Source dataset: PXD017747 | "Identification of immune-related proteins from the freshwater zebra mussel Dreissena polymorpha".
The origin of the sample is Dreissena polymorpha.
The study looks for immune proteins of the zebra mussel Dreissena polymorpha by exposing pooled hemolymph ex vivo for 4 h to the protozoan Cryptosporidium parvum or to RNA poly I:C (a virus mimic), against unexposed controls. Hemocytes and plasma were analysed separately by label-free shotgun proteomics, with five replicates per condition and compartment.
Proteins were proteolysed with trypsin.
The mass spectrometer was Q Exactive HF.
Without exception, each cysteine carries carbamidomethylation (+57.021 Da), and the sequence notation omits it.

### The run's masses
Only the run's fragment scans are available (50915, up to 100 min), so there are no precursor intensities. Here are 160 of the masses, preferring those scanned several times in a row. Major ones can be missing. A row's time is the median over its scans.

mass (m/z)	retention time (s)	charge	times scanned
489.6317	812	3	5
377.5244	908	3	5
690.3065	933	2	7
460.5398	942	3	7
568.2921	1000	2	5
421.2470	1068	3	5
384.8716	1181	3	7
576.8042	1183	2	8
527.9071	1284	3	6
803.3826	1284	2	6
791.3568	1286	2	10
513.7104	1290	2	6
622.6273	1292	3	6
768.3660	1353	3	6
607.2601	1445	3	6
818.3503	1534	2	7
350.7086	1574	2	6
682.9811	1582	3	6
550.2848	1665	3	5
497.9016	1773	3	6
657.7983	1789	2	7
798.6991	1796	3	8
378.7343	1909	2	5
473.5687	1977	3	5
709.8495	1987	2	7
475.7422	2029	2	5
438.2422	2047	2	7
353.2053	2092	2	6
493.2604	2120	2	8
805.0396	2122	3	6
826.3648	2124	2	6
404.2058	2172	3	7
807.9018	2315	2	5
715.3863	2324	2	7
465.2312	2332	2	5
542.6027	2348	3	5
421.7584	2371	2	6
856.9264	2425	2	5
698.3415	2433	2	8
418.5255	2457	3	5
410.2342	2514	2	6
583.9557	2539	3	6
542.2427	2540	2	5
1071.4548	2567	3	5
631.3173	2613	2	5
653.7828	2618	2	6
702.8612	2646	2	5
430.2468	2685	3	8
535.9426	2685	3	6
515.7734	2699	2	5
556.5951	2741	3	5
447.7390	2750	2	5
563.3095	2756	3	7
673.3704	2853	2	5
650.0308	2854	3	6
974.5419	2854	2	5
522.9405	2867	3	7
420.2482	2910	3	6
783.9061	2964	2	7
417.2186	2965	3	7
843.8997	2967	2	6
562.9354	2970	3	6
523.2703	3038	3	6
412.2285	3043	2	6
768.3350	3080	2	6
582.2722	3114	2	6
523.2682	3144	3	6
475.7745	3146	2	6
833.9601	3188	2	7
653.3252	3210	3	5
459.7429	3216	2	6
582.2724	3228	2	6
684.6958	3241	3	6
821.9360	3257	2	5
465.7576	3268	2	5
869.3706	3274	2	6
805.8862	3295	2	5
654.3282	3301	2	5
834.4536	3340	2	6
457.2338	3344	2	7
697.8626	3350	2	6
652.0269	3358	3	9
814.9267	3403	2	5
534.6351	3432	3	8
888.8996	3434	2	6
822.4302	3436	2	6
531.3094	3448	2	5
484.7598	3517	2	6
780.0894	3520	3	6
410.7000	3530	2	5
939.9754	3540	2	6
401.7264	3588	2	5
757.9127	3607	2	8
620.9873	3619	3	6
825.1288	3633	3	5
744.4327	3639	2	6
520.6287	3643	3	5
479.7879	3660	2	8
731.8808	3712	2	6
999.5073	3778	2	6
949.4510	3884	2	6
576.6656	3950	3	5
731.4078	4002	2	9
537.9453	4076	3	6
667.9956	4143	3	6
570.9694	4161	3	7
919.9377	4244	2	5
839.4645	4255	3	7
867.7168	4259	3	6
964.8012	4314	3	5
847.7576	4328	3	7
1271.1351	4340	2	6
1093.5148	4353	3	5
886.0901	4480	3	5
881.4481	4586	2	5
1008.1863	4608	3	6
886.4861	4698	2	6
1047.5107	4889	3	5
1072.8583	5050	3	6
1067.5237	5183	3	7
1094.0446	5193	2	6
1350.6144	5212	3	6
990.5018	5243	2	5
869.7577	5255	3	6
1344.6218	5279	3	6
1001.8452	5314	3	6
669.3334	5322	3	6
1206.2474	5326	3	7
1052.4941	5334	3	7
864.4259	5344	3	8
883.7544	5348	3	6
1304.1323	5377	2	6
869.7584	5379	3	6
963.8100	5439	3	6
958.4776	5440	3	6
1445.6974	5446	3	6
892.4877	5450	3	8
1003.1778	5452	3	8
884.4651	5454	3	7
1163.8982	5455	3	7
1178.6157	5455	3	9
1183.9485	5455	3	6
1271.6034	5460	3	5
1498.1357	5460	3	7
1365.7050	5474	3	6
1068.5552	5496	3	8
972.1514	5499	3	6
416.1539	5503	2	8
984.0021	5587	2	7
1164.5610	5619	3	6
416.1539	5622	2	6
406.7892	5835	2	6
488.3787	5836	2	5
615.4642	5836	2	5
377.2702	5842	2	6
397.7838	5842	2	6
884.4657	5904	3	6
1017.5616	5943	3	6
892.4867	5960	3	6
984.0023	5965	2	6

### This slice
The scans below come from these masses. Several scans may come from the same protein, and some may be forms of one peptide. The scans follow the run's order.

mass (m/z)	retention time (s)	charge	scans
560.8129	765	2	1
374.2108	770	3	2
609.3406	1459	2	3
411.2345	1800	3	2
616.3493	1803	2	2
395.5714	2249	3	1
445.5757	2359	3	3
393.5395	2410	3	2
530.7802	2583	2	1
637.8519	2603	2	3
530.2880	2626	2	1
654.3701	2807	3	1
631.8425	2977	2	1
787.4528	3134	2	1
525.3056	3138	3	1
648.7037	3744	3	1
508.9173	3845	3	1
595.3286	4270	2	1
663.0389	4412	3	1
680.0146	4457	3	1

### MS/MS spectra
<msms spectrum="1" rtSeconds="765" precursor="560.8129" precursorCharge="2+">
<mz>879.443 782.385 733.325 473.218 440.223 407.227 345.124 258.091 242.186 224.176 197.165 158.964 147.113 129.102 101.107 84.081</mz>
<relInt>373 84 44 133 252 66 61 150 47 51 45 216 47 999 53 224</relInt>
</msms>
Peak identities: imm(K-NH3) (84.081); a1 (101.107); y1-H2O (129.102); y1 (147.113); b2-H2O (224.176); b2 (242.186); int PCS (345.124); y3 (407.227); y7^2 (440.223); int PCSK (473.218); y6 (782.385); y7 (879.443)
Interpretation: KLPCSKPYK
ID confidence: near certain
Could also be: n/a

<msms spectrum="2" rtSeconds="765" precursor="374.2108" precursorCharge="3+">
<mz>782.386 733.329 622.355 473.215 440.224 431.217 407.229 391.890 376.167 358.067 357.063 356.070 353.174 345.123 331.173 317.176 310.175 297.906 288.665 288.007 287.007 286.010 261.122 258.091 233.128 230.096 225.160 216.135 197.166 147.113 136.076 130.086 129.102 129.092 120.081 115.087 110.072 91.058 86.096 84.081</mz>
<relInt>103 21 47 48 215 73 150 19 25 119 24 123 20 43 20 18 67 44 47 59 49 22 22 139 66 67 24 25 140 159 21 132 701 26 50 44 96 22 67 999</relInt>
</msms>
Same neutral mass as scan 1, at another charge and at about the same time. The peaks in common include scan 1's y1, y3, y6 and y7^2.
Peak identities: imm(K-NH3) (84.081); imm(L/I) (86.096); y1-H2O (129.102); y1-NH3 (130.086); imm(Y) (136.076); y1 (147.113); b2-NH3 (225.160); y2 (310.175); int PCS (345.123); int CSK (376.167); y3 (407.229); y7-H2O^2 (431.217); y7^2 (440.224); int PCSK (473.215); y5 (622.355); int PCSKPY (733.329); y6 (782.386)
Interpretation: KLPCSKPYK
ID confidence: near certain
Could also be: n/a

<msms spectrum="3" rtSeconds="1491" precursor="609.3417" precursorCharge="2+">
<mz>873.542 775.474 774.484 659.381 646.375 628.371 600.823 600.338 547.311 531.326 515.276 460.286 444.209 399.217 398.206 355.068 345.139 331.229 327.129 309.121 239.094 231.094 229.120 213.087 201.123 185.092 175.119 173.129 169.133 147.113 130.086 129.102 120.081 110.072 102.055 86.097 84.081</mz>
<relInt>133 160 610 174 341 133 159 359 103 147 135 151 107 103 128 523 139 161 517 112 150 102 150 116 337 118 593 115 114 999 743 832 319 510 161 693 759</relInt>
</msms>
Peak identities: imm(K-NH3) (84.081); imm(L/I) (86.097); a1 (102.055); y1-H2O (129.102); y1-NH3 (130.086); y1 (147.113); int VE-CO (201.123); b2-H2O (213.087); int VE (229.120); b2 (231.094); b3-H2O (327.129); y3 (331.229); b3 (345.139); b4 (444.209); y5 (547.311); parent-H2O^2 (600.338); parent-NH3^2 (600.823); y6-H2O (628.371); y6 (646.375); y7 (774.484); y8 (873.542)
Interpretation: ETNVKVESAIK
ID confidence: toss-up
Could also be: ETNVKVESALK [toss-up]
The sequence fits with Ile and with Leu.

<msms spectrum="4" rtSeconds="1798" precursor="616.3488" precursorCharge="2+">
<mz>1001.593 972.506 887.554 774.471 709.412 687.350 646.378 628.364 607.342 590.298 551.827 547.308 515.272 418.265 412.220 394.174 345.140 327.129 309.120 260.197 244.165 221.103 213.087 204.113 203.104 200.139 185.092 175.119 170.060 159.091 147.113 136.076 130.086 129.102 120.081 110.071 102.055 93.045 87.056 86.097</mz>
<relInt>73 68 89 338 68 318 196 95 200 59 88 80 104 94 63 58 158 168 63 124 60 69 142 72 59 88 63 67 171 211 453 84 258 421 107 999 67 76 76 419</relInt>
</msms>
Peak identities: imm(L/I) (86.097); imm(N) (87.056); a1 (102.055); y1-H2O (129.102); y1-NH3 (130.086); y1 (147.113); a2 (203.104); b2-H2O (213.087); y2 (260.197); b3-H2O (327.129); b3 (345.140); y4 (418.265); y5 (547.308); y10^2 (551.827); parent-H2O^2 (607.342); y6-H2O (628.364); y6 (646.378); y7 (774.471); y8 (887.554); b9 (972.506); y9 (1001.593)
Interpretation: ETNIKVESAIK
ID confidence: near certain
Could also be: n/a

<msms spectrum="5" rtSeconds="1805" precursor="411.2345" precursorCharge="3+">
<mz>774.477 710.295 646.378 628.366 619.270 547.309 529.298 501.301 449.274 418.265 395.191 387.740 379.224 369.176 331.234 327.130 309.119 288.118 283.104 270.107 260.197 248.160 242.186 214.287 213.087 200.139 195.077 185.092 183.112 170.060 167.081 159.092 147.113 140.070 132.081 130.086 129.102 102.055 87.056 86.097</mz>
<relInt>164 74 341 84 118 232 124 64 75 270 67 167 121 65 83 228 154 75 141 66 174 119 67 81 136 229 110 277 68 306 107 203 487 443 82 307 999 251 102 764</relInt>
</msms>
The same neutral mass as scan 4, in a different charge state and at about the same time. Shared peaks include scan 4's y1, y2, y4, y5, y6 and y7.
Peak identities: imm(L/I) (86.097); imm(N) (87.056); a1 (102.055); y1-H2O (129.102); y1-NH3 (130.086); y1 (147.113); b2-H2O (213.087); y2-H2O (242.186); y2 (260.197); int ESA-H2O (270.107); int ESA (288.118); b3-H2O (327.130); y3 (331.234); y7-NH3^2 (379.224); y7^2 (387.740); y4 (418.265); y9^2 (501.301); y5-H2O (529.298); y5 (547.309); y6-H2O (628.366); y6 (646.378); y7 (774.477)
Interpretation: ETNIKVESAIK
ID confidence: near certain
Could also be: n/a

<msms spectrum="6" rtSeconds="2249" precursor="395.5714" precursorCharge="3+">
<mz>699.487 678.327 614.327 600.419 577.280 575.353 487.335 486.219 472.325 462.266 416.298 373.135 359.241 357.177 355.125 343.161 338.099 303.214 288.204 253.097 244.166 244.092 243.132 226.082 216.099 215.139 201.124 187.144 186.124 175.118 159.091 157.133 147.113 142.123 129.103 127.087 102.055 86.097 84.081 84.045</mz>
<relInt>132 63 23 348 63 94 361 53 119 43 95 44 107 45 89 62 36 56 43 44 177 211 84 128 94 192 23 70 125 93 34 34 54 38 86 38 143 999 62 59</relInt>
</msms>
Peak identities: imm(E-H2O) (84.045); imm(K-NH3) (84.081); imm(L/I) (86.097); imm(E) (102.055); y1-H2O (129.103); y1 (147.113); a2 (215.139); int EN-CO (216.099); int EN-H2O (226.082); b2 (243.132); int EN (244.092); y2 (303.214); int NEV (343.161); int ENE-H2O (355.125); b3 (357.177); int ENE (373.135); y3 (416.298); b4 (486.219); y4 (487.335); y5 (600.419); y6 (699.487)
Interpretation: LENEVLAIRK
ID confidence: near certain
Could also be: n/a

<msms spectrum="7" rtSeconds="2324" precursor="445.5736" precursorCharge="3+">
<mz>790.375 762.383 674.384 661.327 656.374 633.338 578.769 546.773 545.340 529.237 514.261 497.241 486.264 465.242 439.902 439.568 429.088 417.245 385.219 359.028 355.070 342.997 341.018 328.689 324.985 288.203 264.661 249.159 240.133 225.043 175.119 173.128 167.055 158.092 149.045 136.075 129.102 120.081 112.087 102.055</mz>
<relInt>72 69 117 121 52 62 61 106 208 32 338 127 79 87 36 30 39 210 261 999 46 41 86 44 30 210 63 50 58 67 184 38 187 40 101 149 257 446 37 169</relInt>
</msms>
Peak identities: imm(E) (102.055); imm(R-NH3) (112.087); imm(F) (120.081); y1-NH3 (158.092); y1 (175.119); y4-NH3^2 (264.661); y2 (288.203); y5-H2O^2 (328.689); b3 (385.219); y3 (417.245); parent-H2O^3 (439.568); parent-NH3^3 (439.902); a4 (486.264); b4 (514.261); y4 (545.340); a5 (633.338); y5-H2O (656.374); b5 (661.327); y5 (674.384); b6 (790.375)
Interpretation: RLDEFEKELR
ID confidence: near certain
Could also be: n/a

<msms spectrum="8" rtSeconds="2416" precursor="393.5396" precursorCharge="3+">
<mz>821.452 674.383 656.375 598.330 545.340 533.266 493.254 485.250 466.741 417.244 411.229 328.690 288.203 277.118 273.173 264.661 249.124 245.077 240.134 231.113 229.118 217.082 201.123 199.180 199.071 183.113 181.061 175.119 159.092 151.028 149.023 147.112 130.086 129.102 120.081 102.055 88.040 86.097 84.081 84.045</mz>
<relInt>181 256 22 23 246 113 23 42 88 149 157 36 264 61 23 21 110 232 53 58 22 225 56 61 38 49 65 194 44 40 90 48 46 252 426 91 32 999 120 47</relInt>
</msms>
Compared with scan 7, this peptide measures about 156.10 Da lighter. Recurring here: scan 7's y1, y2, y3, y4 and y5. Moved by the same mass: scan 7's b3 to 229.118 (b2 here).
Peak identities: imm(E-H2O) (84.045); imm(K-NH3) (84.081); imm(L/I) (86.097); imm(D) (88.040); imm(E) (102.055); imm(F) (120.081); y1 (175.119); a2 (201.123); int DE-CO (217.082); b2 (229.118); int DE (245.077); int EF-CO (249.124); y4-NH3^2 (264.661); y4^2 (273.173); int EF (277.118); y2 (288.203); y5-H2O^2 (328.690); y6^2 (411.229); y3 (417.244); y7-H2O^2 (466.741); y8^2 (533.266); y4 (545.340); y5-H2O (656.375); y5 (674.383); y6 (821.452)
Interpretation: LDEFEKELR
ID confidence: near certain
Could also be: n/a

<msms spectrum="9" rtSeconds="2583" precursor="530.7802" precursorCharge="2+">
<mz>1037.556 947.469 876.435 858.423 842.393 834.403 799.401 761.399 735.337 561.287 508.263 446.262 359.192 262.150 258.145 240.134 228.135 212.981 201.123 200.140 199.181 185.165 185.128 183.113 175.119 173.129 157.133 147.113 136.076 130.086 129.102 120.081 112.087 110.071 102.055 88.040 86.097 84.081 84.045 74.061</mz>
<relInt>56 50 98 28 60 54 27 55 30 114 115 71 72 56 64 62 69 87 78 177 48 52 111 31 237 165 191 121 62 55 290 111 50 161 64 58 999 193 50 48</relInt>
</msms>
Peak identities: imm(E-H2O) (84.045); imm(K-NH3) (84.081); imm(L/I) (86.097); imm(D) (88.040); imm(E) (102.055); y1-H2O (129.102); y1-NH3 (130.086); y1 (147.113); a2 (157.133); int SL-CO (173.129); int SL-H2O (183.113); b2 (185.128); int SL (201.123); y2-H2O (258.145); y4 (446.262); y5 (561.287); y7 (761.399); y8-H2O (858.423); y8 (876.435); y9 (947.469)
Interpretation: LADSLN[Deamidated]GLEK
ID confidence: near certain
Could also be: n/a

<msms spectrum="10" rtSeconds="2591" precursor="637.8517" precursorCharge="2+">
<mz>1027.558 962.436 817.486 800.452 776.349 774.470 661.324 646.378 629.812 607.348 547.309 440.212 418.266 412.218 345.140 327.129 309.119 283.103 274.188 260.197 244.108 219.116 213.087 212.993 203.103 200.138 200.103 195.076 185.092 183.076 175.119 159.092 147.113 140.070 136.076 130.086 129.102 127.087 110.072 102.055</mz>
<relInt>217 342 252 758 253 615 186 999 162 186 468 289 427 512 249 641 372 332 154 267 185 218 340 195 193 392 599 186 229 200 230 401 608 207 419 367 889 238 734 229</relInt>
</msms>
Relative to scan 4, this peptide measures about 43.01 Da heavier. The peaks in common include that scan's b3, y1, y2, y4, y5 and y6. Shifted by that mass: that scan's y7 to 817.486.
Peak identities: a1 (102.055); y1-H2O (129.102); y1-NH3 (130.086); y1 (147.113); a2 (203.103); b2-H2O (213.087); y2 (260.197); b3-H2O (327.129); b3 (345.140); y4 (418.266); b4-H2O (440.212); y5 (547.309); y6 (646.378); y7-NH3 (800.452); y7 (817.486)
Interpretation: ETNIK[Carbamyl]VESAIK
ID confidence: very likely
Could also be: n/a

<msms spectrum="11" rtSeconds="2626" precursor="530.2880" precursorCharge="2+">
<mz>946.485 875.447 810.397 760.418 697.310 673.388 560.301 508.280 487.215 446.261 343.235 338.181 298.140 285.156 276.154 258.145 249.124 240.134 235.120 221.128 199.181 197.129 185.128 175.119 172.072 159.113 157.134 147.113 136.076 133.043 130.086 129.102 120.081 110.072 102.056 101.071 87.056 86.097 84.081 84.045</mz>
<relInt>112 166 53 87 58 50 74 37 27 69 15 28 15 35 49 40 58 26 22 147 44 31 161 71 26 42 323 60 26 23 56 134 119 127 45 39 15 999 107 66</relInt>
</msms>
Against scan 9, the neutral mass is about 0.98 Da lighter. Shared peaks include scan 9's b2, y1 and y4. Moved by the same mass: scan 9's y5 to 560.301, y7 to 760.418, y8 to 875.447, y9 to 946.485.
Peak identities: imm(E-H2O) (84.045); imm(K-NH3) (84.081); imm(L/I) (86.097); imm(N) (87.056); imm(E) (102.056); y1-H2O (129.102); y1-NH3 (130.086); y1 (147.113); a2 (157.134); int NG (172.072); b2 (185.128); y2-H2O (258.145); y2 (276.154); int LNG (285.156); y4 (446.261); y5 (560.301); y6 (673.388); y7 (760.418); y8 (875.447); y9 (946.485)
Interpretation: LADSLNGLEK
ID confidence: near certain
Could also be: n/a

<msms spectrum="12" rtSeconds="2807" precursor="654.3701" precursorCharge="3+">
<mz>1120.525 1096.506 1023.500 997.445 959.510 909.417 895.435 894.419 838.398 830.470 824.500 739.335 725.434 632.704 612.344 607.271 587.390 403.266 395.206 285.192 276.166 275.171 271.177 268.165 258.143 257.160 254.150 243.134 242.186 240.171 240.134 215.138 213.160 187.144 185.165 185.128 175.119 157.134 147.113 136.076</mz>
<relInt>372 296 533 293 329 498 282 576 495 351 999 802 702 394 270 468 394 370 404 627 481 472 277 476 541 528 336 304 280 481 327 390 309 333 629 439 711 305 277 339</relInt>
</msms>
Peak identities: y1 (175.119); a2 (185.165); b2 (213.160); y2 (276.166); b5 (612.344); parent-CH4SO^3 (632.704); b6 (725.434); b7 (824.500); y7-CH4SO (830.470); y8-CH4SO (959.510); y8 (1023.500)
Interpretation: VLRNELVIETM[Oxidation]LKETR picked at isotope +1
ID confidence: very likely
Could also be: n/a

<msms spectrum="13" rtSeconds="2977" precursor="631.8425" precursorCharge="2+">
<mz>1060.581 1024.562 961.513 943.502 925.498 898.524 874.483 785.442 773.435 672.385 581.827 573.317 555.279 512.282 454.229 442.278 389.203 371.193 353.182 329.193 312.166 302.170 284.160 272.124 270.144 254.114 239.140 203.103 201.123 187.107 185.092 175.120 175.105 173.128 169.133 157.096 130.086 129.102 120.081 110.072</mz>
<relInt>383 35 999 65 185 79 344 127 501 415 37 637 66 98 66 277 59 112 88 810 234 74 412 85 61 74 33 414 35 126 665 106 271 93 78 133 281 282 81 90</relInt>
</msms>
Peak identities: int TV-CO (173.128); a2 (175.105); y1 (175.120); b2-H2O (185.092); int VS (187.107); int TV (201.123); b2 (203.103); b3-H2O (284.160); b3 (302.170); y3-NH3 (312.166); y3 (329.193); b4-H2O (371.193); b4 (389.203); y4 (442.278); y5 (573.317); y6 (672.385); y7 (773.435); y8 (874.483); y9-H2O (943.502); y9 (961.513); y10 (1060.581)
Interpretation: TTVSTTVMIPGR
ID confidence: near certain
Could also be: n/a

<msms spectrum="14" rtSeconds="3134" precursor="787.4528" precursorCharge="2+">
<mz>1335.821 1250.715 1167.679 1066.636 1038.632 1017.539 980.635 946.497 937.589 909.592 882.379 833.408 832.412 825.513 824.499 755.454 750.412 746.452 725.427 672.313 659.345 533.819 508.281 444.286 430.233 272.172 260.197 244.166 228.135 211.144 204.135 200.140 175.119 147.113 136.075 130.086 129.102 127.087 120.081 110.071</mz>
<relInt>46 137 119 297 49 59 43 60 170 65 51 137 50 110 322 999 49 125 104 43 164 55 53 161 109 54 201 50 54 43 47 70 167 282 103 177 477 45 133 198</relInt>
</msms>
Peak identities: y1-H2O (129.102); y1-NH3 (130.086); y1 (147.113); y2 (260.197); y4-CH4SO (444.286); y4 (508.281); b9^2 (533.819); b6 (725.427); y6 (750.412); parent-CH4SO^2 (755.454); b7 (824.499); a8 (909.592); b8 (937.589); a9 (1038.632); b9 (1066.636); b10 (1167.679); b11-CH4SO (1250.715)
Interpretation: VLRNELVIETM[Oxidation]LK
ID confidence: very likely
Could also be: VIRNELVIETM[Oxidation]LK [long shot]
The sequence fits with Ile and with Leu.

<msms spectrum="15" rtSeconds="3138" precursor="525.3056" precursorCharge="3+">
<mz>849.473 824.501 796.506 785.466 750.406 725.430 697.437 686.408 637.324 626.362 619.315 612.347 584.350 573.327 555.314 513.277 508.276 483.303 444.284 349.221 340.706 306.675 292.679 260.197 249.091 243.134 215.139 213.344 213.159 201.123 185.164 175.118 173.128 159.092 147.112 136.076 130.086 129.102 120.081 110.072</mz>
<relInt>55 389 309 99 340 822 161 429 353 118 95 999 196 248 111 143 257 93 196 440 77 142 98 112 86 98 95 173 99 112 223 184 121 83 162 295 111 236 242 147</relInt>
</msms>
The same neutral mass as scan 14, at another charge and at about the same time. Recurring here: that scan's b6, b7, y1, y2, y4 and y6.
Peak identities: y1-H2O (129.102); y1-NH3 (130.086); y1 (147.112); a2 (185.164); b2 (213.159); int EL-CO (215.139); int EL (243.134); int TM[Oxidation] (249.091); y2 (260.197); b5^2 (306.675); y4-CH4SO (444.284); b4 (483.303); y4 (508.276); int LRNE (513.277); y5-CH4SO (573.327); a5 (584.350); b5 (612.347); y5-H2O (619.315); y5 (637.324); y6-CH4SO (686.408); a6 (697.437); b6 (725.430); y6 (750.406); a7 (796.506); b7 (824.501); y7 (849.473)
Interpretation: VLRNELVIETM[Oxidation]LK
ID confidence: very likely
Could also be: VIRNELVIETM[Oxidation]LK [long shot]
The sequence fits with Ile and with Leu.

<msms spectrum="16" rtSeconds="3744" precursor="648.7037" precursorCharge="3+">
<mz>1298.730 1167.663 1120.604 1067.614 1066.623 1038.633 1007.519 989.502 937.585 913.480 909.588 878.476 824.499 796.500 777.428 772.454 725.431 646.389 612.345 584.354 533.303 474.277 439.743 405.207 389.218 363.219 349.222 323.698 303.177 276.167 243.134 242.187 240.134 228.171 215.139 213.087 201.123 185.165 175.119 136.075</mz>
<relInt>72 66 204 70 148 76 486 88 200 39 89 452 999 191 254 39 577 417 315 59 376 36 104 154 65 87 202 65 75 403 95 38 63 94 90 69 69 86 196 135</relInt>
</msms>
Compared with scan 15, the neutral mass is about 370.19 Da heavier. Recurring here: that scan's b5, b6 and b7. Shifted by that mass: scan 15's y4 to 878.476 (y7 here), y5 to 1007.519 (y8 here), y6 to 1120.604 (y9 here).
Peak identities: y1 (175.119); a2 (185.165); int EL-CO (215.139); int LK (242.187); int EL (243.134); y2 (276.167); y5^2 (323.698); b6^2 (363.219); y6^2 (389.218); y3 (405.207); y7^2 (439.743); int TMLK (474.277); y4 (533.303); a5 (584.354); b5 (612.345); y5 (646.389); b6 (725.431); y6 (777.428); a7 (796.500); b7 (824.499); y7 (878.476); a8 (909.588); b8 (937.585); y8-H2O (989.502); y8 (1007.519); a9 (1038.633); b9 (1066.623); y9 (1120.604); b10 (1167.663)
Interpretation: VLRNELVIETMLKETR
ID confidence: near certain
Could also be: n/a

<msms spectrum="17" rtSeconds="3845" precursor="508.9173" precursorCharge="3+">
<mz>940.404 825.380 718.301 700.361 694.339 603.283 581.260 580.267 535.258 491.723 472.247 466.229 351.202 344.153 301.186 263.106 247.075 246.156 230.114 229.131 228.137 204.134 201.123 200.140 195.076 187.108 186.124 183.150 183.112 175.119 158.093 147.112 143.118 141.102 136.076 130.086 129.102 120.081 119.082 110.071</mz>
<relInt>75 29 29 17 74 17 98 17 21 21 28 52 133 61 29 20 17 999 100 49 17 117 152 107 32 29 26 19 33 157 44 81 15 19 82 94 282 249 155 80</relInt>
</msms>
Peak identities: imm(F) (120.081); y1-H2O (129.102); y1-NH3 (130.086); y1 (147.112); y2-H2O (186.124); y2-NH3 (187.108); y2 (204.134); b2 (230.114); b3 (344.153); y3 (351.202); y4 (466.229); y5 (581.260); y6 (694.339); b6 (700.361); y7 (825.380); y8 (940.404)
Interpretation: TQNIKDMLDDFGK
ID confidence: near certain
Could also be: n/a

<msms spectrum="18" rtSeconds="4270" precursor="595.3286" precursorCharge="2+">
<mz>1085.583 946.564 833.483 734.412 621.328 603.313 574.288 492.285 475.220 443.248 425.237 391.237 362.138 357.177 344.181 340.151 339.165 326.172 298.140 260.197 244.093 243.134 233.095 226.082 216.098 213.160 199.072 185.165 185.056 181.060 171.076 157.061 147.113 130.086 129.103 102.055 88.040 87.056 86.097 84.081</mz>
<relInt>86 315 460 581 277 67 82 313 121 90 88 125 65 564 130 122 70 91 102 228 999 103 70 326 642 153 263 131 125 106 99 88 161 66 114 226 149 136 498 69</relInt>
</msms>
Peak identities: imm(K-NH3) (84.081); imm(L/I) (86.097); a1 (87.056); imm(E) (102.055); y1-H2O (129.103); y1-NH3 (130.086); y1 (147.113); int LV-CO (185.165); int LV (213.160); a2 (216.098); b2-H2O (226.082); int TM (233.095); int EL (243.134); b2 (244.093); y2 (260.197); int IET-H2O (326.172); b3-H2O (339.165); b3-NH3 (340.151); int IET (344.181); b3 (357.177); int ETM (362.138); y3 (391.237); int VIET (443.248); int IETM (475.220); y4 (492.285); y5-H2O (603.313); y5 (621.328); y6 (734.412); y7 (833.483); y8 (946.564)
Interpretation: NELVIETMLK
ID confidence: near certain
Could also be: n/a

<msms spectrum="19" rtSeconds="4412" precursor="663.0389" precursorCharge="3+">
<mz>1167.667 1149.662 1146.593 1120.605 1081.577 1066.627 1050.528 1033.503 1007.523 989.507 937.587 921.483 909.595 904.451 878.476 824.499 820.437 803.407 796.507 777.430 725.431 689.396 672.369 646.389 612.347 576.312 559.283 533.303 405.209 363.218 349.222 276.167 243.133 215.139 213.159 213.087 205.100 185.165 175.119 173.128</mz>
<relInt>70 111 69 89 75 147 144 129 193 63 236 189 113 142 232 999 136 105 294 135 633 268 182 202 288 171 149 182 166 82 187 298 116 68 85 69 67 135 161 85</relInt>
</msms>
Compared with scan 16, the neutral mass is about 43.01 Da heavier. The peaks in common include that scan's b6^2, b7, b8, b9, b10, y1, y2 and y3. Moved by the same mass: scan 16's y4 to 576.312, y5 to 689.396, y6 to 820.437, y7 to 921.483, y8 to 1050.528.
Peak identities: y1 (175.119); a2 (185.165); b2 (213.159); int EL-CO (215.139); int EL (243.133); y2 (276.167); b6^2 (363.218); y3 (405.209); y4-NH3 (559.283); y4 (576.312); b5 (612.347); y5-NH3 (672.369); y5 (689.396); b6 (725.431); a7 (796.507); y6-NH3 (803.407); y6 (820.437); b7 (824.499); y7-NH3 (904.451); a8 (909.595); y7 (921.483); b8 (937.587); y8-NH3 (1033.503); y8 (1050.528); b9 (1066.627); y9-NH3 (1146.593); b10-H2O (1149.662); b10 (1167.667)
Interpretation: VLRNELVIETMLK[Carbamyl]ETR
ID confidence: very likely
Could also be: n/a

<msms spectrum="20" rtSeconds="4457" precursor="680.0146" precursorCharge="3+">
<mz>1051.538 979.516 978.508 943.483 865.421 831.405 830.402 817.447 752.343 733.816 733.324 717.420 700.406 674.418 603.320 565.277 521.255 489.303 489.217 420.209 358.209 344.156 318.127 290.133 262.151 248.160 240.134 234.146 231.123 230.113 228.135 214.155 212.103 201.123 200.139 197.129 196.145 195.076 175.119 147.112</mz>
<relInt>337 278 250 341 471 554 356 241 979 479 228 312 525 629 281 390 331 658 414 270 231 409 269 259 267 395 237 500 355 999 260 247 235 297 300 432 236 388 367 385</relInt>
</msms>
Against scan 17, this peptide measures about 513.29 Da heavier. The peaks in common include that scan's b2, b3 and y1. Shifted by that mass: scan 17's y2 to 717.420 (y6 here), y4 to 979.516 (y8 here).
Peak identities: y1 (147.112); b2-H2O (212.103); b2 (230.113); y2 (248.160); b3 (344.156); y3-H2O (358.209); y4 (489.303); b9-H2O^2 (521.255); y6-NH3 (700.406); y6 (717.420); b7 (831.405); y8 (979.516)
Interpretation: TQNIKDMLDDFGK[Carbamyl]LQTK
ID confidence: likely
Could also be: TQNIK[Carbamyl]DMLDDFGKLQTK [long shot]
These differ only in where the modification sits.

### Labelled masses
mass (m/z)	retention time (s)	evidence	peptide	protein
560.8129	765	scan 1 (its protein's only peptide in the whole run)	KLPCSKPYK	Uncharacterized protein (A0A9D4D1E3) (rests on one peptide)
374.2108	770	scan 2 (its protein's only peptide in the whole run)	KLPCSKPYK	Uncharacterized protein (A0A9D4D1E3) (rests on one peptide)
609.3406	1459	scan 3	ETNVKVESAIK (I or L uncertain)	Uncharacterized protein (A0A9D4JFD3)
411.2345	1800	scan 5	ETNIKVESAIK	a variant or close relative of Uncharacterized protein (A0A9D4JFD3)
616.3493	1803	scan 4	ETNIKVESAIK	a variant or close relative of Uncharacterized protein (A0A9D4JFD3)
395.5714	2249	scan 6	LENEVLAIRK	Fibrinogen C-terminal domain-containing protein (A0A9D4F710)
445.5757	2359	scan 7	RLDEFEKELR	Uncharacterized protein (A0A9D4BUP2)
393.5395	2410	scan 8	LDEFEKELR	Uncharacterized protein (A0A9D4BUP2)
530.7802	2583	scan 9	LADSLN[Deamidated]GLEK	Uncharacterized protein (A0A9D4JFD3)
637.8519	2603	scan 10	ETNIK[Carbamyl]VESAIK	a variant or close relative of Uncharacterized protein (A0A9D4JFD3)
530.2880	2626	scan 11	LADSLNGLEK	Uncharacterized protein (A0A9D4JFD3)
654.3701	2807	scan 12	VLRNELVIETM[Oxidation]LKETR picked at isotope +1	Uncharacterized protein (A0A9D4JFD3)
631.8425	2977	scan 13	TTVSTTVMIPGR	Uncharacterized protein (A0A9D4BUP2)
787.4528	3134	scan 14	VLRNELVIETM[Oxidation]LK	Uncharacterized protein (A0A9D4JFD3)
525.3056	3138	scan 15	VLRNELVIETM[Oxidation]LK	Uncharacterized protein (A0A9D4JFD3)
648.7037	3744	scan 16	VLRNELVIETMLKETR	Uncharacterized protein (A0A9D4JFD3)
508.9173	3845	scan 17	TQNIKDMLDDFGK	Uncharacterized protein (A0A9D4BUP2)
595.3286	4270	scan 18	NELVIETMLK	Uncharacterized protein (A0A9D4JFD3)
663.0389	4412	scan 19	VLRNELVIETMLK[Carbamyl]ETR	Uncharacterized protein (A0A9D4JFD3)
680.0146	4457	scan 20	TQNIKDMLDDFGK[Carbamyl]LQTK (site uncertain)	Uncharacterized protein (A0A9D4BUP2)

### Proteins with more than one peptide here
- Scans 3, 4, 5, 9, 10, 11, 12, 14, 15, 16, 18 and 19: 6 peptides of Uncharacterized protein (DPMN_138175, A0A9D4JFD3) or of its close relatives.
- Scans 7, 8, 13, 17 and 20: 5 peptides of Uncharacterized protein (DPMN_066041, A0A9D4BUP2). These scans cover residues 13-22, 25-41 and 142-153 of its 233 residues.